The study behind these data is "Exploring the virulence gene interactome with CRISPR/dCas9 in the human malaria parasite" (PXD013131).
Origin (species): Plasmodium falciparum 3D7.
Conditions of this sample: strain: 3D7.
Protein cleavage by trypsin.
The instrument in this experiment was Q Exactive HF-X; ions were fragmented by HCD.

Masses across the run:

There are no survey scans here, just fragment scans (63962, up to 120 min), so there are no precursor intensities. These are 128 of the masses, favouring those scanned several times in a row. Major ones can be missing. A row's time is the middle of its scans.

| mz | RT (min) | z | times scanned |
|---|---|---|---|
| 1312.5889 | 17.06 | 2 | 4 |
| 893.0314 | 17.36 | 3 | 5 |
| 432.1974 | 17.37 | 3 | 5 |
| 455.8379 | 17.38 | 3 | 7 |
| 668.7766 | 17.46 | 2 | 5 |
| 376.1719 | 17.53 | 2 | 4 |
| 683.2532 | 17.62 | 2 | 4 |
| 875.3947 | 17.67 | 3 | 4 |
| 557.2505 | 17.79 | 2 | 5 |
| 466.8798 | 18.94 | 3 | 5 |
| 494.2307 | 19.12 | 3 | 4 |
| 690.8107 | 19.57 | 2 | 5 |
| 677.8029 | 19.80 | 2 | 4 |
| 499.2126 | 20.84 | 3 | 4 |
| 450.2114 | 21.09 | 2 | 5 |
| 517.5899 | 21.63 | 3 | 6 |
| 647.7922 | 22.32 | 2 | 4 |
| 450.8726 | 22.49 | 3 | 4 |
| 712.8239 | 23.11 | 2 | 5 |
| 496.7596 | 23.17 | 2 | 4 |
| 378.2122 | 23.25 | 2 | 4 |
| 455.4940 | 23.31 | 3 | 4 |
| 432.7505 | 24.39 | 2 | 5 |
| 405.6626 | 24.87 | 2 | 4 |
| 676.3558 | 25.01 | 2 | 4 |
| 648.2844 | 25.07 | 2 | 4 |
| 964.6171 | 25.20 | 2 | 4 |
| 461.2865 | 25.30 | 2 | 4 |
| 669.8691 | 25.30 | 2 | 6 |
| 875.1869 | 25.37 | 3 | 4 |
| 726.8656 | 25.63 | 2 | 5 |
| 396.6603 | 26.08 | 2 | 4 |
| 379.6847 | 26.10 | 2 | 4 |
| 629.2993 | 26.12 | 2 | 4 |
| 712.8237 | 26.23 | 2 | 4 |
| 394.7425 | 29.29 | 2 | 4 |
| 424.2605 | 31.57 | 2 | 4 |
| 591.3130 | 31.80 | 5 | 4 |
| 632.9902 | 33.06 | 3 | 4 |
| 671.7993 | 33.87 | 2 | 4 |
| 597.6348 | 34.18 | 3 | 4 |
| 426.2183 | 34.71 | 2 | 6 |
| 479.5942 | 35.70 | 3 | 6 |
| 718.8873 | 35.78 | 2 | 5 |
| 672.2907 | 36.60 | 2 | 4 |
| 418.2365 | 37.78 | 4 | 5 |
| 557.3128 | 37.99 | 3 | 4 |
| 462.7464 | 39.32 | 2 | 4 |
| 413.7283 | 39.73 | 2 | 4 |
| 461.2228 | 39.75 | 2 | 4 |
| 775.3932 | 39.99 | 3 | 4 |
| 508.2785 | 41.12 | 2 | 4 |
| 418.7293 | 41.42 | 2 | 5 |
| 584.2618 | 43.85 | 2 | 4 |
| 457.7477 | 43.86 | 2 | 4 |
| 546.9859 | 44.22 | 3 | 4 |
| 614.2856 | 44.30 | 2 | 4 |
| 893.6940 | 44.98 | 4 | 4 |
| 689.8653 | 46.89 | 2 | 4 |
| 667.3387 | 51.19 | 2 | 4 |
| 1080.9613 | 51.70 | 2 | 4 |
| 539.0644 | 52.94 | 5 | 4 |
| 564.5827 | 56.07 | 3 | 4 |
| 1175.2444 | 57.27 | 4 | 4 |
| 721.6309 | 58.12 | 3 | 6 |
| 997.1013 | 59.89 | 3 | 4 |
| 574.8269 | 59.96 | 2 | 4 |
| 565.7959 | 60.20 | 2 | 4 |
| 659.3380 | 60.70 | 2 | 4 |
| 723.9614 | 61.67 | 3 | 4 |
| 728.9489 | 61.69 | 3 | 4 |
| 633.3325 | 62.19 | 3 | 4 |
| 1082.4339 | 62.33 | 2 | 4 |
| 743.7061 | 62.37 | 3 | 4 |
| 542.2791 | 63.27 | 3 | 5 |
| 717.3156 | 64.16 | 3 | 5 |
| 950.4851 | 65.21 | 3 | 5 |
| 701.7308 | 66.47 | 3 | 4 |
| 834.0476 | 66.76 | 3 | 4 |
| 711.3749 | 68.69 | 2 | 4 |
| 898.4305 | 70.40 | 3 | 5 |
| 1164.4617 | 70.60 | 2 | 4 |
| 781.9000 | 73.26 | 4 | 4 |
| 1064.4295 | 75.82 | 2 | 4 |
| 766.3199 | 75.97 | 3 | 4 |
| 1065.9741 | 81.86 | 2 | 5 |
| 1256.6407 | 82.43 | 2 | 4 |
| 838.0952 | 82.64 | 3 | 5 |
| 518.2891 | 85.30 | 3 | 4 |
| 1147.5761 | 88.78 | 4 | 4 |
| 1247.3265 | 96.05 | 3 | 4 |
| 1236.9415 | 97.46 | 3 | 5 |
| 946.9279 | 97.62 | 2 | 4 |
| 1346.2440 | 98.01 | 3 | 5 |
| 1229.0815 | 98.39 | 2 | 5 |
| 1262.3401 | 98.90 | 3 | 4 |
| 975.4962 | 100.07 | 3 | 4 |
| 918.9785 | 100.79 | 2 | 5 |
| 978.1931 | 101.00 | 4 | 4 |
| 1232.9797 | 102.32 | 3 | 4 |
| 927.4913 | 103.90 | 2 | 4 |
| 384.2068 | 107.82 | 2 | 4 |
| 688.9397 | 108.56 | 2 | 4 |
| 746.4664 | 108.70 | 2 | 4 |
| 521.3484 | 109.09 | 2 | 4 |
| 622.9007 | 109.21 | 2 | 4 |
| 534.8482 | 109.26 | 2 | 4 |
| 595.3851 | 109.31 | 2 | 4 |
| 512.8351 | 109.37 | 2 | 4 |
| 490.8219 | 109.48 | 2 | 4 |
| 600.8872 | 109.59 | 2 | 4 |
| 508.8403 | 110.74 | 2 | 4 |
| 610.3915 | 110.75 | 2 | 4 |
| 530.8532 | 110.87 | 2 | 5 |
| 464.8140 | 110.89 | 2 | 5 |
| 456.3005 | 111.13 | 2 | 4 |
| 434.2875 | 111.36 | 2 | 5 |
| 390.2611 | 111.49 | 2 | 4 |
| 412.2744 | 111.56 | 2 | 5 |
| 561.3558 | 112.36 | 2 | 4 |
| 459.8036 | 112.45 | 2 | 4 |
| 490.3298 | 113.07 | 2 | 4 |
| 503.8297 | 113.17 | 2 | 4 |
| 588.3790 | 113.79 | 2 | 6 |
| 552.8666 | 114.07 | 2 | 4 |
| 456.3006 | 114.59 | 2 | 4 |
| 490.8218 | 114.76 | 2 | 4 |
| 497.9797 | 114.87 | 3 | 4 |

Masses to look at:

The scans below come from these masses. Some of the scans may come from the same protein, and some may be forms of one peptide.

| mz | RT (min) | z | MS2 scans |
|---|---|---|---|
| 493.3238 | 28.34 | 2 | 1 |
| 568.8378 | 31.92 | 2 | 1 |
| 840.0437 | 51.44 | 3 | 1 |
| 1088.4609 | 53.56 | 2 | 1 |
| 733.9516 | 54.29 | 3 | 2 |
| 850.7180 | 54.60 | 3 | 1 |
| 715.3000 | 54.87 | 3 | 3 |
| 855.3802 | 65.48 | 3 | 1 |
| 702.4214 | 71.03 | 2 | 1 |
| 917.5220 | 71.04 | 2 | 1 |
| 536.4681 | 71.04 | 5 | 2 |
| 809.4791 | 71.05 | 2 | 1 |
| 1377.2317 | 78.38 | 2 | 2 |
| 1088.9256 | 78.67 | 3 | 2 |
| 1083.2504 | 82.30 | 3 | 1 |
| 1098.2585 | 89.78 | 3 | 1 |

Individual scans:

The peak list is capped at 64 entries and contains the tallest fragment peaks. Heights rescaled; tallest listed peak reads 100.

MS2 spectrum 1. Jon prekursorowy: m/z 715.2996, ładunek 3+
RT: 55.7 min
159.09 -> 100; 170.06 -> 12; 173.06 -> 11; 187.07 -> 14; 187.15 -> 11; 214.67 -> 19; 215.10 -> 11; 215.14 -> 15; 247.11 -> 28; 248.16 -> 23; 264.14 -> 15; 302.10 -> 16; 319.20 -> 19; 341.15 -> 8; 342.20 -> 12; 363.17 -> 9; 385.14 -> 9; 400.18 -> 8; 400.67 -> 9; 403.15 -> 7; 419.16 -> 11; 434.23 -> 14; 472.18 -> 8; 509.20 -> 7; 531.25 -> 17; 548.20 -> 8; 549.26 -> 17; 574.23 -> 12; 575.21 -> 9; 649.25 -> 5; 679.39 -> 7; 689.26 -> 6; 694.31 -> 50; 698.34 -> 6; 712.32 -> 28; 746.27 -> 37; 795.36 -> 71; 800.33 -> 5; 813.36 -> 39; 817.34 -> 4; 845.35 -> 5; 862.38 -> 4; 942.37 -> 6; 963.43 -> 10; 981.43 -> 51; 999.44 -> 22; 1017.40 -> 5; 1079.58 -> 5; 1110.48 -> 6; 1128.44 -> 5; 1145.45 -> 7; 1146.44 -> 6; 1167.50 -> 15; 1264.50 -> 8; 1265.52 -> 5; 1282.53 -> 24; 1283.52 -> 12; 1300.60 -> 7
Sequence: QYANDNGVDGEWTYD[Dehydrated]DATK [0.40]; alternatively QYANDNGVDGEWT[Dehydrated]YDDATK [0.30]; alternatively QYANDNGVDGE[Dehydrated]WTYDDATK [0.15]
The peaks do not settle the modification site.
From: Immunoglobulin G-binding protein G (spg, P06654, Streptococcus sp.), a common contaminant
Matched peaks (first sequence): 159.09 imm(W), 173.06 DG internal, 187.07 GE internal, 215.10 VD internal, 248.16 y2, 264.14 a2, 302.10 DGE internal, 319.20 y3, 363.17 b3, 385.14 D[Dehydrated]DAT internal, 434.23 y4, 531.25 y5, 574.23 b5-H2O, 575.21 b5-NH3, 689.26 b6-NH3, 694.31 y6, 746.27 b7-NH3, 795.36 y7, 845.35 b8-NH3, 862.38 b8, 963.43 y8-H2O, 981.43 y8, 1017.40 b10-NH3, 1110.48 y9, 1145.45 b11-H2O, 1146.44 b11-NH3, 1167.50 y10, 1264.50 y11-H2O, 1265.52 y11-NH3, 1282.53 y11

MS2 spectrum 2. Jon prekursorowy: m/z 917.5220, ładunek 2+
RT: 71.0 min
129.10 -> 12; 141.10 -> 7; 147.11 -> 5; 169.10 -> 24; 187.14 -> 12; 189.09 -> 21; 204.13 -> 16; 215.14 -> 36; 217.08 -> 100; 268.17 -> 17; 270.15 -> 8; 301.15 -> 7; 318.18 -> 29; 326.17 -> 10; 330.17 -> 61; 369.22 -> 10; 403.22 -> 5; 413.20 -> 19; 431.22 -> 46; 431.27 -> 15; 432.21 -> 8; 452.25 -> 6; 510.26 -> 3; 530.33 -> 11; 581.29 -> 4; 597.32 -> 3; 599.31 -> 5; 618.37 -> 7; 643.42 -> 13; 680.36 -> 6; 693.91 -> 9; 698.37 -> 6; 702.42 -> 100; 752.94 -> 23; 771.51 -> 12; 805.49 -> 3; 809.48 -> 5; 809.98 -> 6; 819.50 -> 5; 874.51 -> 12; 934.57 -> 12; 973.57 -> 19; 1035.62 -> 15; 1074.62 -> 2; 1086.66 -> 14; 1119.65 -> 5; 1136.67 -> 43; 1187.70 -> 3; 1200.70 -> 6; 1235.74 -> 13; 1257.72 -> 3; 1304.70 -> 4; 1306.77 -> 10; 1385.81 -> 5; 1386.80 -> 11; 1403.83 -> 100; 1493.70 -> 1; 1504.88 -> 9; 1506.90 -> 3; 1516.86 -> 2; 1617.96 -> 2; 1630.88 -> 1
Sequence: SELTPAVTTYKLVINGK [0.99]
From: Immunoglobulin G-binding protein G (spg, P06654, Streptococcus sp.), a common contaminant
Matched peaks: 129.10 y1-H2O, 141.10 PA-CO internal, 147.11 y1, 169.10 PA internal, 187.14 LT-CO internal, 189.09 a2, 204.13 y2, 215.14 LT internal, 217.08 b2, 268.17 PAV internal, 270.15 TPA internal, 301.15 y3-NH3, 318.18 y3, 330.17 b3, 369.22 TPAV internal, 403.22 a4, 413.20 b4-H2O, 431.22 b4, 431.27 y4, 510.26 b5-H2O, 530.33 y5, 581.29 b6-H2O, 599.31 b6, 618.37 y11++, 643.42 y6, 680.36 b7-H2O, 693.91 y13-NH3++, 698.37 b7, 702.42 y13++, 752.94 y14++, 771.51 y7, 809.48 y15++, 809.98 y15++ 13C, 934.57 y8, 1035.62 y9, 1119.65 y10-NH3, 1136.67 y10, 1235.74 y11, 1306.77 y12, 1385.81 y13-H2O, 1386.80 y13-NH3, 1403.83 y13, 1504.88 y14, 1516.86 b14, 1617.96 y15

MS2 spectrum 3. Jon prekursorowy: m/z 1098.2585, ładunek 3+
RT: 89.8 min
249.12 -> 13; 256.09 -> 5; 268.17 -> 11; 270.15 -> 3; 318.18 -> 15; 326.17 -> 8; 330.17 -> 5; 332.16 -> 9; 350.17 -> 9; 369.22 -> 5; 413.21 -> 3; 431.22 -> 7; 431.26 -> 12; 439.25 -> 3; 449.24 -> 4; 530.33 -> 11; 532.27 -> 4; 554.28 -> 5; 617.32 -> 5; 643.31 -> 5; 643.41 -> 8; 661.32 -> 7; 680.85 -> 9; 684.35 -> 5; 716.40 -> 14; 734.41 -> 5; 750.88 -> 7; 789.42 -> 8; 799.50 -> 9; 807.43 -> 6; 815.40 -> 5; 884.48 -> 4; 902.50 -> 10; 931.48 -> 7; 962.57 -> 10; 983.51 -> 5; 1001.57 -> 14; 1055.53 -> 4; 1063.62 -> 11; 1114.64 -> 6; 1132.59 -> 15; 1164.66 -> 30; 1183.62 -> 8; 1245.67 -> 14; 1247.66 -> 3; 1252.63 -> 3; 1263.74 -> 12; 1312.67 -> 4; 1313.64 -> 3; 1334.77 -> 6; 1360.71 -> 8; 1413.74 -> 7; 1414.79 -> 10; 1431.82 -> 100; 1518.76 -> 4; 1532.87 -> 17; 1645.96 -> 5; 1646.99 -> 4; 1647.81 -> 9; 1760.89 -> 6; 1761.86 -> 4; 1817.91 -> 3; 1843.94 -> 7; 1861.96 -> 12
Against scan 2, this peptide measures about 1458.72 Da heavier. Shared peaks include scan 2's y3, y4, y5 and y6.
Sequence: TFTVTEKPEVIDASELTPAVTTYK[Formyl]LVINGK [0.90]
From: Immunoglobulin G-binding protein G (spg, P06654, Streptococcus sp.), a common contaminant
Matched peaks: 249.12 b2, 268.17 PAV internal, 270.15 TPA internal, 318.18 y3, 326.17 PEV internal, 330.17 VTE internal, 332.16 b3-H2O, 350.17 b3, 369.22 TPAV internal, 431.22 TVTE internal, 431.26 y4, 439.25 PEVI internal, 449.24 b4, 530.33 y5, 532.27 b5-H2O, 554.28 PEVID internal, 643.41 y6, 661.32 b6-H2O, 680.85 b12++, 750.88 b14-H2O++, 789.42 b7-H2O, 799.50 y7, 807.43 b7, 815.40 b15-H2O++, 931.48 b17++, 962.57 y8, 1063.62 y9, 1132.59 b10, 1164.66 y10, 1245.67 b11, 1263.74 y11, 1334.77 y12, 1360.71 b12, 1413.74 b13-H2O, 1414.79 y13-NH3, 1431.82 y13, 1518.76 b14, 1532.87 y14, 1645.96 y15, 1647.81 b15, 1760.89 b16, 1843.94 b17-H2O, 1861.96 b17

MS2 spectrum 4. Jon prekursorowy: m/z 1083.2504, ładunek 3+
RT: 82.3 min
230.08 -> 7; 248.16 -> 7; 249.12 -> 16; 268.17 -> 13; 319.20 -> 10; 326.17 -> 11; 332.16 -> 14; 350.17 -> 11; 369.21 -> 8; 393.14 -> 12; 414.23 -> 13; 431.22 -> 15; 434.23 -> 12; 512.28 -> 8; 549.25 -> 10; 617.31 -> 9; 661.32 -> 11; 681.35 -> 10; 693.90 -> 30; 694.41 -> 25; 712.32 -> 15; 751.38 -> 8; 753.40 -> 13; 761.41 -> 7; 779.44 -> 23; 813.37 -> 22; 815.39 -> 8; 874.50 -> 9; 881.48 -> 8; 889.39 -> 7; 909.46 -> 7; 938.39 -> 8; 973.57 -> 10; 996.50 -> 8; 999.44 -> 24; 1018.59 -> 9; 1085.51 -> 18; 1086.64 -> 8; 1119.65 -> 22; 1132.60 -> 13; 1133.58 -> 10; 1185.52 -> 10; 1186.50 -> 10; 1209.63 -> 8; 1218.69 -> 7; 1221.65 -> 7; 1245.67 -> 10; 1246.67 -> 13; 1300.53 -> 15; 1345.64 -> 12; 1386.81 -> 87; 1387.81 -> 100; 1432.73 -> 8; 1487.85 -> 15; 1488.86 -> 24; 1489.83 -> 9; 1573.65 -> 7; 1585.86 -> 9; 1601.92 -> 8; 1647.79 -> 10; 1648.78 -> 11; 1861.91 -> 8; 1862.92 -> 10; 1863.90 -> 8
Sequence: TFTVTEKPEVIDASELTPAVTTYKLVIN[Ammonia-loss]GK [0.35]
From: Immunoglobulin G-binding protein G (spg, P06654, Streptococcus sp.), a common contaminant, if the peptide is right
Matched peaks: 249.12 b2, 268.17 PAV internal, 326.17 PEV internal, 332.16 b3-H2O, 350.17 b3, 369.21 TPAV internal, 414.23 y4, 431.22 b4-H2O, 661.32 b6-H2O, 693.90 y13++, 751.38 b14-NH3++, 815.39 b15-H2O++, 1018.59 y9, 1119.65 y10, 1132.60 b10, 1218.69 y11, 1245.67 b11, 1246.67 b11 13C, 1386.81 y13, 1387.81 y13 13C, 1487.85 y14, 1488.86 y14 13C, 1647.79 b15, 1648.78 b15 13C, 1861.91 b17, 1862.92 b17 13C

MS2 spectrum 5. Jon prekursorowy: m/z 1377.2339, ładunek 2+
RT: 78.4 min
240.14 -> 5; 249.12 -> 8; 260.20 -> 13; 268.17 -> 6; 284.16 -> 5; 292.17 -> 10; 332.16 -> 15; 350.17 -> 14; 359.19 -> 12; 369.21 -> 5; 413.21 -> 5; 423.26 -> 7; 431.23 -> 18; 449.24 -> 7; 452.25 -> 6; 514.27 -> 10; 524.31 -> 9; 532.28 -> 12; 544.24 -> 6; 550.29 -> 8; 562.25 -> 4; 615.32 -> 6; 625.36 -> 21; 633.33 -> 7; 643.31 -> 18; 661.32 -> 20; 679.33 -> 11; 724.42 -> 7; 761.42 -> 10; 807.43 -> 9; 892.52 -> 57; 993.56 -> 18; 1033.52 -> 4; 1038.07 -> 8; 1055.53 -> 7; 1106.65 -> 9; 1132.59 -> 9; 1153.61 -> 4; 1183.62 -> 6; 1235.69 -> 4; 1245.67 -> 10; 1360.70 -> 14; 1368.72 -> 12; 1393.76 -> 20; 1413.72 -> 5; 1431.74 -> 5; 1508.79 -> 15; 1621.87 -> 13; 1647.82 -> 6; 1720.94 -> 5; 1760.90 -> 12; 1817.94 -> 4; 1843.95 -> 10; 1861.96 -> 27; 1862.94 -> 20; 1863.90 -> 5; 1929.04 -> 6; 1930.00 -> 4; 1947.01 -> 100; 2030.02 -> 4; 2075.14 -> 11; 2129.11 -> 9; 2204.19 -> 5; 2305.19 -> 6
Compared with scan 3, the neutral mass is about 539.30 Da lighter. Recurring here: scan 3's b4, b7, b10, b11, b12, b15, b16 and b17. Shifted by that mass: scan 3's y7 to 260.20 (y2 here), y8 to 423.26 (y3 here), y9 to 524.31 (y4 here), y11 to 724.42 (y6 here), y13 to 892.52 (y8 here).
Sequence: TFTVTEKPEVIDASELTPAVTTYKL [0.99]
From: Immunoglobulin G-binding protein G (spg, P06654, Streptococcus sp.), a common contaminant
Matched peaks: 249.12 b2, 260.20 y2, 268.17 PAV internal, 292.17 YK internal, 332.16 b3-H2O, 350.17 b3, 359.19 TEK internal, 369.21 TPAV internal, 423.26 y3, 431.23 b4-H2O, 449.24 b4, 524.31 y4, 532.28 b5-H2O, 550.29 b5, 633.33 PAVTTY internal, 661.32 b6-H2O, 679.33 b6, 724.42 y6, 807.43 b7, 892.52 y8, 993.56 y9, 1033.52 b9, 1038.07 y19++, 1106.65 y10, 1132.59 b10, 1235.69 y11, 1245.67 b11, 1360.70 b12, 1368.72 prec-NH3++, 1393.76 y13, 1413.72 b13-H2O, 1431.74 b13, 1508.79 y14, 1621.87 y15, 1647.82 b15, 1720.94 y16, 1760.90 b16, 1843.95 b17-H2O, 1861.96 b17, 1929.04 y18-H2O, 1930.00 y18-NH3, 2030.02 b19, 2075.14 y19, 2129.11 b20, 2204.19 y20

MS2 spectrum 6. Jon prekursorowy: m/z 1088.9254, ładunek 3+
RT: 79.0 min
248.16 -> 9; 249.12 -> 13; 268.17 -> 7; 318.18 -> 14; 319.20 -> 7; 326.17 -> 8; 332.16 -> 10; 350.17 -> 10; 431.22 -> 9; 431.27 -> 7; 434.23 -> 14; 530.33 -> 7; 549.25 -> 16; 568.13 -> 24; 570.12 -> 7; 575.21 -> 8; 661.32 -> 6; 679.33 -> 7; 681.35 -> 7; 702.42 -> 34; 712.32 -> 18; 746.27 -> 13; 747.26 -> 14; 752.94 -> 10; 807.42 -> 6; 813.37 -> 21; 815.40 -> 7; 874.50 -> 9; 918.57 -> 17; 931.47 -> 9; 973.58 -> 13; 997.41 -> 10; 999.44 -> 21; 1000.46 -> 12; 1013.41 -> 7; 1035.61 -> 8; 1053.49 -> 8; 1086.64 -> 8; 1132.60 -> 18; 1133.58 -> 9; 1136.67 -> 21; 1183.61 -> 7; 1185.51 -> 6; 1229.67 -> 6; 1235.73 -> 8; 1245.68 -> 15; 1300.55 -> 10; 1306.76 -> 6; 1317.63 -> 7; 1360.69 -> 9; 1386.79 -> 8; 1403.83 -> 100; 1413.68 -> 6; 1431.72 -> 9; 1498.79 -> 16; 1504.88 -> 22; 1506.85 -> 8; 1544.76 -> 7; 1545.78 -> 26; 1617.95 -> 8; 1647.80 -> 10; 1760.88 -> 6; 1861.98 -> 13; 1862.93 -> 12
Compared with scan 3, the neutral mass is about 28.00 Da lighter. Recurring here: scan 3's b12, b15, b16, b17, b17++, y3, y4 and y5. Moved by the same mass: that scan's y9 to 1035.61, y10 to 1136.67, y11 to 1235.73, y12 to 1306.76, y13 to 1403.83.
Sequence: TFTVTEKPEVIDASELTPAVTTYKLVINGK [0.99]
From: Immunoglobulin G-binding protein G (spg, P06654, Streptococcus sp.), a common contaminant
Matched peaks: 249.12 b2, 268.17 PAV internal, 318.18 y3, 326.17 PEV internal, 332.16 b3-H2O, 350.17 b3, 431.22 b4-H2O, 431.27 y4, 530.33 y5, 661.32 b6-H2O, 679.33 b6, 702.42 y13++, 752.94 y14++, 807.42 b7, 815.40 b15-H2O++, 931.47 b17++, 1035.61 y9, 1132.60 b10, 1136.67 y10, 1229.67 y23++, 1235.73 y11, 1245.68 b11, 1306.76 y12, 1360.69 b12, 1386.79 y13-NH3, 1403.83 y13, 1431.72 b13, 1504.88 y14, 1617.95 y15, 1647.80 b15, 1760.88 b16, 1861.98 b17

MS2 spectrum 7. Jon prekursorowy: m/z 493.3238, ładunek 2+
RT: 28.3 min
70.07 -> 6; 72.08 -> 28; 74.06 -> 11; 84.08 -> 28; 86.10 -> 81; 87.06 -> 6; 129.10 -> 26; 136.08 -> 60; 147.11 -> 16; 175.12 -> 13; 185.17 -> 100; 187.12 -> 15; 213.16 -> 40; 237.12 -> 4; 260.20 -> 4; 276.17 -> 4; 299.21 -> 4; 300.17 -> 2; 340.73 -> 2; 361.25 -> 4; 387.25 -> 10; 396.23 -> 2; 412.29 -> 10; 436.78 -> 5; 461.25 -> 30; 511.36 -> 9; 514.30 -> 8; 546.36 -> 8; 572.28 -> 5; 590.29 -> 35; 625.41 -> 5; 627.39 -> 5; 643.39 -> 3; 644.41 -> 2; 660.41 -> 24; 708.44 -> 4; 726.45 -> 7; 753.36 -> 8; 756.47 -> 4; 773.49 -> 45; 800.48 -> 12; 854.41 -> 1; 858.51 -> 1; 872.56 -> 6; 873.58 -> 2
Sequence: LVINGKTLK [0.99]
From: Immunoglobulin G-binding protein G (spg, P06654, Streptococcus sp.), a common contaminant
Matched peaks: 72.08 imm(V), 74.06 imm(T), 84.08 imm(K-NH3), 86.10 imm(L/I), 87.06 imm(N), 129.10 y1-H2O, 147.11 y1, 185.17 a2, 213.16 b2, 260.20 y2, 300.17 NGK internal, 361.25 y3, 387.25 y7++, 436.78 y8++, 546.36 y5, 625.41 b6, 660.41 y6, 708.44 b7-H2O, 726.45 b7, 756.47 y7-NH3, 773.49 y7, 872.56 y8
Likely interfering peptide: KAVIVNTYEGQTR [z=3] - 175.12 y1, 276.17 y2, 299.21 b3, 412.29 b4, 461.25 y4, 511.36 b5, 590.29 y5, 753.36 y6

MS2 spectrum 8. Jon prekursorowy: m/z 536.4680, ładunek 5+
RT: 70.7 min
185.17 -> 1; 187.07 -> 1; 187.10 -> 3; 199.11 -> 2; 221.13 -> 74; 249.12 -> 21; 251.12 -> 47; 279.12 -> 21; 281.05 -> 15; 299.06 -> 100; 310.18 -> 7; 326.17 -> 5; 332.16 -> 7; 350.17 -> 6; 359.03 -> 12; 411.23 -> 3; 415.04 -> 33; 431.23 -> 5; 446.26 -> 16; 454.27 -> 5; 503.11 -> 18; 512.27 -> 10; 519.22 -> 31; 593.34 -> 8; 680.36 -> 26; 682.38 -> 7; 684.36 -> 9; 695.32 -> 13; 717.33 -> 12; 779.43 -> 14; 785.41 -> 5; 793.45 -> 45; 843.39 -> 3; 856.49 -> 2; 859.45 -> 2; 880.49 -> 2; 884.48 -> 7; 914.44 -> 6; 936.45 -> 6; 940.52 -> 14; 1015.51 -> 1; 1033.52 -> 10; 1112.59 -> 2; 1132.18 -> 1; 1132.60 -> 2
Against scan 5, this peptide measures about 75.15 Da lighter. The peaks in common include that scan's b2, b3, b9 and b10.
Sequence: TFTVTEKPEVIDASELTPAVTTYK with a calcium ion in place of two protons (+37.947 Da); the site is not settled [0.90]
From: Immunoglobulin G-binding protein G (spg, P06654, Streptococcus sp.), a common contaminant
Matched peaks: 221.13 a2, 249.12 b2, 310.18 y2, 326.17 PEV internal, 332.16 b3-H2O, 350.17 b3, 411.23 y3, 431.23 b4-H2O, 454.27 KPEV internal, 512.27 y4, 593.34 y5-H2O, 682.38 y6, 717.33 y13++, 779.43 y7, 843.39 b15++, 880.49 y8, 936.45 y17++, 1015.51 b9-H2O, 1033.52 b9, 1132.60 b10

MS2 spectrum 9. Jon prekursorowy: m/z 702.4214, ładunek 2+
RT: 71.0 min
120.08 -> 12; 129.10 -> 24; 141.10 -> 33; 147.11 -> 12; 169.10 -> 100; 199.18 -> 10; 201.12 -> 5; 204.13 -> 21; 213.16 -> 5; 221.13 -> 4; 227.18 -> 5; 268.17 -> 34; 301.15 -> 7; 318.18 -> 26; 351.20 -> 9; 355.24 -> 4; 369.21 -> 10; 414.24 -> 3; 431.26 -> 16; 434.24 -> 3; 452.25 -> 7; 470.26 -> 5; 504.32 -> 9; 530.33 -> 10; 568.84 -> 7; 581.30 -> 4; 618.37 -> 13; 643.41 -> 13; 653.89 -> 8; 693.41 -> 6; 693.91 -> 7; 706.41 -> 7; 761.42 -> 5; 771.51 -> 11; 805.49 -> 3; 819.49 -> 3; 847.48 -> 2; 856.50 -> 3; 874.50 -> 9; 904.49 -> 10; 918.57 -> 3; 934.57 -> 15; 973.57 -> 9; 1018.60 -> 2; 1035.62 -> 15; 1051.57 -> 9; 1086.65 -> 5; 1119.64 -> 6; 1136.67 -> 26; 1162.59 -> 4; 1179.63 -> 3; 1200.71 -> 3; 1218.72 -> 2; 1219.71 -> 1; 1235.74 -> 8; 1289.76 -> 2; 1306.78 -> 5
Against scan 2, the neutral mass is about 430.20 Da lighter. Shared peaks include that scan's y6, y7, y8, y9, y10, y11, y11++ and y12. Moved by the same mass: that scan's b7 to 268.17 (b3 here), b14 to 1086.65 (b10 here).
Sequence: PAVTTYKLVINGK [0.90]
From: Immunoglobulin G-binding protein G (spg, P06654, Streptococcus sp.), a common contaminant
Matched peaks: 129.10 y1-H2O, 141.10 a2, 147.11 y1, 169.10 b2, 201.12 VT internal, 204.13 y2, 213.16 LV internal, 268.17 b3, 301.15 y3-NH3, 318.18 y3, 351.20 b4-H2O, 369.21 b4, 414.24 y4-NH3, 431.26 y4, 452.25 b5-H2O, 470.26 b5, 504.32 YKLV internal, 530.33 y5, 568.84 y10++, 618.37 y11++, 643.41 y6, 653.89 y12++, 693.41 prec-H2O++, 693.91 prec-NH3++, 761.42 b7, 771.51 y7, 856.50 b8-H2O, 874.50 b8, 934.57 y8, 973.57 b9, 1018.60 y9-NH3, 1035.62 y9, 1086.65 b10, 1119.64 y10-NH3, 1136.67 y10, 1200.71 b11, 1235.74 y11, 1289.76 y12-NH3, 1306.78 y12

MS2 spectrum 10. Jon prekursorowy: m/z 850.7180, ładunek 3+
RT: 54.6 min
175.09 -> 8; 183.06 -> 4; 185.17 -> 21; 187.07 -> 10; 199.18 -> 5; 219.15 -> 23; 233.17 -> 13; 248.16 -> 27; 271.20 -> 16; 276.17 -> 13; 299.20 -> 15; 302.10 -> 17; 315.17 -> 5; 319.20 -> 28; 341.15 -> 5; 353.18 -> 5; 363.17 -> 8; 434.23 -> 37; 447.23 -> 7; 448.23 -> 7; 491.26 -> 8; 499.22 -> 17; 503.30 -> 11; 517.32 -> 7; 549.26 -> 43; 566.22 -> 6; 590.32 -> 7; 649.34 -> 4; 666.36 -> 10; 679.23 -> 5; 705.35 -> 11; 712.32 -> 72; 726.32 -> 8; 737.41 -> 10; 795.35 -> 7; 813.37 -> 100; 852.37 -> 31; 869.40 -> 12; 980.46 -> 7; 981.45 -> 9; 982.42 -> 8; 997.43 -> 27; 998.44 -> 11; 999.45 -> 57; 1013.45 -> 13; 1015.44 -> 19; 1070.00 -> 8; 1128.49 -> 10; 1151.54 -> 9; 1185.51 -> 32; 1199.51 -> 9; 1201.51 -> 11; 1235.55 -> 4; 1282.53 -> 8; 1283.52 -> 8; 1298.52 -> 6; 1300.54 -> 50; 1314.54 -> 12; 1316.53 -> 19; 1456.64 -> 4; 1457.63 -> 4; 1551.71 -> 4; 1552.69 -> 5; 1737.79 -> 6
Sequence: unidentified

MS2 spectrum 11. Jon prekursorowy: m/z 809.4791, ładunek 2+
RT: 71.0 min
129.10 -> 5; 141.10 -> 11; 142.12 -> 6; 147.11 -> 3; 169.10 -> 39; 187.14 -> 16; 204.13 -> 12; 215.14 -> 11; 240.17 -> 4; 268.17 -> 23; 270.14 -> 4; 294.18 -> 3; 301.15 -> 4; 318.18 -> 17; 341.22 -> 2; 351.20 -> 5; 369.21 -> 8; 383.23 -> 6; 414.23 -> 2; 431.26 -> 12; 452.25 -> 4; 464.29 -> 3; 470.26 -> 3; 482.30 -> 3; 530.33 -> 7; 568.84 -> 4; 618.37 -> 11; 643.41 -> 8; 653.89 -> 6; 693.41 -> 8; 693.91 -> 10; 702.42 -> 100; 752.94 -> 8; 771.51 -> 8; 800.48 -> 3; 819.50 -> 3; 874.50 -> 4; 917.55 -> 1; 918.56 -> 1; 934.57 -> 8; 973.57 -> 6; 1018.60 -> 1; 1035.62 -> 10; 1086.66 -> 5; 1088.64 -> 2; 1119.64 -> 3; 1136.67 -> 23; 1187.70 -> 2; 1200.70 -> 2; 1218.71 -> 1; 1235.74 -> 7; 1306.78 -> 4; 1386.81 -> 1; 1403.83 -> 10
Relative to scan 9, this peptide measures about 214.12 Da heavier. The peaks in common include that scan's y8, y9, y10, y10++, y11, y11++, y12 and y12++. Moved by the same mass: scan 9's b8 to 1088.64 (b10 here), b9 to 1187.70 (b11 here).
Sequence: LTPAVTTYKLVINGK [0.99]
From: Immunoglobulin G-binding protein G (spg, P06654, Streptococcus sp.), a common contaminant
Matched peaks: 129.10 y1-H2O, 141.10 PA-CO internal, 147.11 y1, 169.10 PA internal, 187.14 a2, 204.13 y2, 215.14 b2, 268.17 PAV internal, 270.14 TPA internal, 294.18 b3-H2O, 301.15 y3-NH3, 318.18 y3, 369.21 TPAV internal, 383.23 b4, 414.23 y4-NH3, 431.26 y4, 464.29 b5-H2O, 470.26 PAVTT internal, 482.30 b5, 530.33 y5, 568.84 y10++, 618.37 y11++, 643.41 y6, 653.89 y12++, 693.41 y13-H2O++, 693.91 y13-NH3++, 702.42 y13++, 752.94 y14++, 771.51 y7, 800.48 prec-H2O++, 917.55 y8-NH3, 934.57 y8, 1018.60 y9-NH3, 1035.62 y9, 1088.64 b10, 1119.64 y10-NH3, 1136.67 y10, 1187.70 b11, 1218.71 y11-NH3, 1235.74 y11, 1306.78 y12, 1386.81 y13-NH3, 1403.83 y13

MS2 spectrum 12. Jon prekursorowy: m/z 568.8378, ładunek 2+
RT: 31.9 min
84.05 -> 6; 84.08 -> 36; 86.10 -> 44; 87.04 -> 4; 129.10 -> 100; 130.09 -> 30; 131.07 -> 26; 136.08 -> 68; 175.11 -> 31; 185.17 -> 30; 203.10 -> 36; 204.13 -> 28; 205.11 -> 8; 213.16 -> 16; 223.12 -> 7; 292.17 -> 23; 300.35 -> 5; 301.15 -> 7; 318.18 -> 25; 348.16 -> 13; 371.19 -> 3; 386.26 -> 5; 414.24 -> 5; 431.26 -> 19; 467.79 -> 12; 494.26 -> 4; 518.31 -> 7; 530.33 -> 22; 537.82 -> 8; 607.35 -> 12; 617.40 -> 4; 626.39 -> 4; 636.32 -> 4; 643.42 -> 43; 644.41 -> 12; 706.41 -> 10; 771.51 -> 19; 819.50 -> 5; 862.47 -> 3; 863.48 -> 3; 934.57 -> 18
Against scan 9, the neutral mass is about 267.17 Da lighter. The peaks in common include scan 9's y2, y3, y4, y5, y6, y7 and y8. Shifted by that mass: scan 9's b7 to 494.26 (b4 here), b8 to 607.35 (b5 here), b9 to 706.41 (b6 here), b10 to 819.50 (b7 here).
Sequence: TTYKLVINGK [0.99]
From: Immunoglobulin G-binding protein G (spg, P06654, Streptococcus sp.), a common contaminant
Matched peaks: 84.08 imm(K-NH3), 86.10 imm(L/I), 129.10 y1-H2O, 130.09 y1-NH3, 136.08 imm(Y), 175.11 a2, 185.17 LV-CO internal, 203.10 b2, 204.13 y2, 213.16 LV internal, 292.17 YK internal, 301.15 y3-NH3, 318.18 y3, 348.16 b3-H2O, 386.26 y7++, 414.24 y4-NH3, 431.26 y4, 467.79 y8++, 494.26 b4, 518.31 y9++, 530.33 y5, 607.35 b5, 626.39 y6-NH3, 643.42 y6, 706.41 b6, 771.51 y7, 819.50 b7, 934.57 y8

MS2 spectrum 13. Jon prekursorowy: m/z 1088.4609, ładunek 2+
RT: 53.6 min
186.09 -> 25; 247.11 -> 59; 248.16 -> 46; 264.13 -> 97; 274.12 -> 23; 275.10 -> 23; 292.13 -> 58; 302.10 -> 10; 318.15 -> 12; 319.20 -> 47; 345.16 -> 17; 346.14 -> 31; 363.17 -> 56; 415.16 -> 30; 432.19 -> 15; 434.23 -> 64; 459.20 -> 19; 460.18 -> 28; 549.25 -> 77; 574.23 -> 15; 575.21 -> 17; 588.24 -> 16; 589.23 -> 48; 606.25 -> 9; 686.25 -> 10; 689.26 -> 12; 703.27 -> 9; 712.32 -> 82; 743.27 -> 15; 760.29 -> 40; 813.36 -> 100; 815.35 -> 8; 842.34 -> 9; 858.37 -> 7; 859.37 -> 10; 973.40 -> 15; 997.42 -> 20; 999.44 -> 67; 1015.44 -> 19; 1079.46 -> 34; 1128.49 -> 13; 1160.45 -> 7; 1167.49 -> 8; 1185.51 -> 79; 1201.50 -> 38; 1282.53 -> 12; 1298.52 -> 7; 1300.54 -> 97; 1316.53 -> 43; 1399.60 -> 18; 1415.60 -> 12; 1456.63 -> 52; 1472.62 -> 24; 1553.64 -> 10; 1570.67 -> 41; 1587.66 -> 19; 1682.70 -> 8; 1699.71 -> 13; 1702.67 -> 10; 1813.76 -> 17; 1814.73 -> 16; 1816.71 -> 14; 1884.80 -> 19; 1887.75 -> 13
Sequence: none found

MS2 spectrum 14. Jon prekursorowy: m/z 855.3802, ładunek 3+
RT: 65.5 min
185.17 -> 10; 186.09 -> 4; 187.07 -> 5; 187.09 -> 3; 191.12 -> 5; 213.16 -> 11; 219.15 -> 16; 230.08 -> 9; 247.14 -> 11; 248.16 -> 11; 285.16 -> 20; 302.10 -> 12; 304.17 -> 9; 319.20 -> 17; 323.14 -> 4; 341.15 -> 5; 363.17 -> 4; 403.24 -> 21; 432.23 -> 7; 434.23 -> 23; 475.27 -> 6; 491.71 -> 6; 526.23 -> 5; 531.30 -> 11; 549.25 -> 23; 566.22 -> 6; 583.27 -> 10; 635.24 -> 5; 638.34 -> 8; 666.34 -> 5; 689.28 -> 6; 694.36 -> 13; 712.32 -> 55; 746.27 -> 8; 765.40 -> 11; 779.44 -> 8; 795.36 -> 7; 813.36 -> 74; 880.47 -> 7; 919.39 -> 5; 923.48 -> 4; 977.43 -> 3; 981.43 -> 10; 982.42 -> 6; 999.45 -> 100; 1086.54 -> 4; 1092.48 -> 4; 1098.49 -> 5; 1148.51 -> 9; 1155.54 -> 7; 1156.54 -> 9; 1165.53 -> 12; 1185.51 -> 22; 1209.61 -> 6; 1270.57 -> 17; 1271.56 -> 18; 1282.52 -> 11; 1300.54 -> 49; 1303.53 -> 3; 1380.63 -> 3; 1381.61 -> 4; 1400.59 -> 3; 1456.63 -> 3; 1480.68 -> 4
Sequence: VFK[Formyl]QYANDNGVDGEWTYDDATK [0.90]
From: Immunoglobulin G-binding protein G (spg, P06654, Streptococcus sp.), a common contaminant
Matched peaks: 186.09 AN internal, 187.07 GE internal, 219.15 a2, 230.08 ND internal, 247.14 b2, 248.16 y2, 285.16 K[Formyl]Q internal, 302.10 DGE internal, 304.17 FK[Formyl] internal, 319.20 y3, 363.17 QYA internal, 403.24 b3, 432.23 FK[Formyl]Q internal, 434.23 y4, 491.71 y8-NH3++, 549.25 y5, 583.27 b10++, 694.36 b5, 712.32 y6, 765.40 b6, 795.36 y7-H2O, 813.36 y7, 981.43 y8-H2O, 982.42 y8-NH3, 999.45 y8, 1148.51 b10-NH3, 1165.53 b10, 1185.51 y10, 1282.52 y11-H2O, 1300.54 y11, 1381.61 y12-H2O, 1456.63 y13

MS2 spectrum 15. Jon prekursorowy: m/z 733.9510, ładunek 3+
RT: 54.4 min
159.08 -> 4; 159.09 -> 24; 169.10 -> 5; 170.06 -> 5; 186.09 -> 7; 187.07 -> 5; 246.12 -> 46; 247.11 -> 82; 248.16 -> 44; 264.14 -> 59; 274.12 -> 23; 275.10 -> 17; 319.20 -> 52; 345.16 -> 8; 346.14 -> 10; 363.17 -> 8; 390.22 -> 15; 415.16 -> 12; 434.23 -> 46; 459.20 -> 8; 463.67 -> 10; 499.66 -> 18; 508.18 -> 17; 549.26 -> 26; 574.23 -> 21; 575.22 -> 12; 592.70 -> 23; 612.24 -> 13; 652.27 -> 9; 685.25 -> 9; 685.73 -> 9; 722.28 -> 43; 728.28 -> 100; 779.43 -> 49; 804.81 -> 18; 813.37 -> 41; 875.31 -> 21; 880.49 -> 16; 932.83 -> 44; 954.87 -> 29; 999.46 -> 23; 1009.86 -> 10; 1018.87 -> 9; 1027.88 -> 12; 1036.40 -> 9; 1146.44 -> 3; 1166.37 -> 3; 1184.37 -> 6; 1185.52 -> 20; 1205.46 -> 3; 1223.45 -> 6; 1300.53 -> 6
Relative to scan 14, the neutral mass is about 364.29 Da lighter. Shared peaks include scan 14's y2, y3, y4, y5, y7 and y8.
Sequence: QYANDNGVDGEWTYDDATK with a calcium ion in place of two protons (+37.947 Da); the site is not settled [0.90]
From: Immunoglobulin G-binding protein G (spg, P06654, Streptococcus sp.), a common contaminant
Matched peaks: 159.08 DA-CO internal, 159.09 imm(W), 186.09 AN internal, 187.07 DA internal, 248.16 y2, 264.14 a2, 274.12 b2-H2O, 275.10 b2-NH3, 319.20 y3, 345.16 b3-H2O, 346.14 b3-NH3, 363.17 b3, 415.16 ANDN internal, 434.23 y4, 459.20 b4-H2O, 549.26 y5, 574.23 b5-H2O, 612.24 y10++, 728.28 prec-NH3+++, 804.81 y14++, 813.37 y7, 954.87 y17++, 999.46 y8, 1027.88 y18-NH3++, 1036.40 y18++, 1184.37 b11-NH3, 1205.46 y10-H2O, 1223.45 y10

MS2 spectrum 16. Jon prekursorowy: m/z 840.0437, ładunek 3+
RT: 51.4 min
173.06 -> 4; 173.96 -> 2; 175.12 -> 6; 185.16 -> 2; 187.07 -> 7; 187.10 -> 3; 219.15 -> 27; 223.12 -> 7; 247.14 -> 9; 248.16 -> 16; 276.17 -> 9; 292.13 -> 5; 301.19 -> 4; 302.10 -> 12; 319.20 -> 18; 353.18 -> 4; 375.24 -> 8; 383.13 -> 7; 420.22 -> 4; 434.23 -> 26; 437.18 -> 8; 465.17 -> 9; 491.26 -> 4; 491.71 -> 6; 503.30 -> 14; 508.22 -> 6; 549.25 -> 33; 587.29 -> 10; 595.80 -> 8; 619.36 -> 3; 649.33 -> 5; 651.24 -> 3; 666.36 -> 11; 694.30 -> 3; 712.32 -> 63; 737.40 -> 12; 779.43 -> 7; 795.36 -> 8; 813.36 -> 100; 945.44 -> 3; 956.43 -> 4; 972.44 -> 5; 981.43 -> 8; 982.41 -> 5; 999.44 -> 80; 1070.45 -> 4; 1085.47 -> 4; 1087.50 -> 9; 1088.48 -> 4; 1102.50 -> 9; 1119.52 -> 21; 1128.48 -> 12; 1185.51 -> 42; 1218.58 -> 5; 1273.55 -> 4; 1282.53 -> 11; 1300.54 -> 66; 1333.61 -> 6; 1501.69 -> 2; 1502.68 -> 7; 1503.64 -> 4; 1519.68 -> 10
Relative to scan 14, the neutral mass is about 46.01 Da lighter. The peaks in common include scan 14's y3, y4, y5, y6, y7, y8, y10 and y11. Moved by the same mass: that scan's b10 to 1119.52.
Sequence: VFKQYAND[Dehydrated]NGVDGEWTYDDATK [0.85]
From: Immunoglobulin G-binding protein G (spg, P06654, Streptococcus sp.), a common contaminant
Matched peaks: 173.06 DG internal, 187.07 GE internal, 219.15 a2, 247.14 b2, 248.16 y2, 276.17 FK internal, 292.13 QY internal, 301.19 y3-H2O, 302.10 DGE internal, 319.20 y3, 375.24 b3, 383.13 ND[Dehydrated]NG internal, 420.22 KQY internal, 434.23 y4, 491.26 KQYA internal, 491.71 y8-NH3++, 503.30 b4, 549.25 y5, 649.33 b5-NH3, 666.36 b5, 694.30 y6-H2O, 712.32 y6, 737.40 b6, 795.36 y7-H2O, 813.36 y7, 981.43 y8-H2O, 982.41 y8-NH3, 999.44 y8, 1102.50 b10-NH3, 1119.52 b10, 1128.48 y9, 1185.51 y10, 1218.58 b11, 1282.53 y11-H2O, 1300.54 y11, 1333.61 b12, 1501.69 b14-H2O, 1519.68 b14

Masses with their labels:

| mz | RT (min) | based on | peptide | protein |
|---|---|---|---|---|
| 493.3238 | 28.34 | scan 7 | LVINGKTLK | spg of Streptococcus sp., a contaminant |
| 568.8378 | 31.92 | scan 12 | TTYKLVINGK | spg of Streptococcus sp., a contaminant |
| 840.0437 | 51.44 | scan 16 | VFKQYAND[Dehydrated]NGVDGEWTYDDATK | spg of Streptococcus sp., a contaminant |
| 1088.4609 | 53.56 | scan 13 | not assigned | - |
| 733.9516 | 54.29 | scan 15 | QYANDNGVDGEWTYDDATK + a calcium ion in place of two protons (+37.947 Da) (site open) | spg of Streptococcus sp., a contaminant |
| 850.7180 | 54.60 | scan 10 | not assigned | - |
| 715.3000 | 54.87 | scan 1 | QYANDNGVDGEWTYD[Dehydrated]DATK (site uncertain) | spg of Streptococcus sp., a contaminant |
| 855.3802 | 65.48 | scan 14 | VFK[Formyl]QYANDNGVDGEWTYDDATK | spg of Streptococcus sp., a contaminant |
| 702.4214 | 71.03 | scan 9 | PAVTTYKLVINGK | spg of Streptococcus sp., a contaminant |
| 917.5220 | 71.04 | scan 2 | SELTPAVTTYKLVINGK | spg of Streptococcus sp., a contaminant |
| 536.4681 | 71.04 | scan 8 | TFTVTEKPEVIDASELTPAVTTYK, carrying a calcium ion in place of two protons (+37.947 Da) at an undetermined site | spg of Streptococcus sp., a contaminant |
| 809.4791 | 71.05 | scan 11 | LTPAVTTYKLVINGK | spg of Streptococcus sp., a contaminant |
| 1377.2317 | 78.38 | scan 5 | TFTVTEKPEVIDASELTPAVTTYKL | spg of Streptococcus sp., a contaminant |
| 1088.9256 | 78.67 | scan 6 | TFTVTEKPEVIDASELTPAVTTYKLVINGK | spg of Streptococcus sp., a contaminant |
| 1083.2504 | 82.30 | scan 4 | TFTVTEKPEVIDASELTPAVTTYKLVIN[Ammonia-loss]GK (only a guess) | spg of Streptococcus sp., a contaminant, if the peptide is right |
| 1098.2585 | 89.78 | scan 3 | TFTVTEKPEVIDASELTPAVTTYK[Formyl]LVINGK | spg of Streptococcus sp., a contaminant |

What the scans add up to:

- Scans 1, 2, 3, 5, 6, 7, 8, 9, 11, 12, 14, 15 and 16: 10 peptides of Immunoglobulin G-binding protein G (spg, P06654, Streptococcus sp.), a common contaminant. These scans cover residues 255-309 of its 448 residues. Scan 4 may belong here too.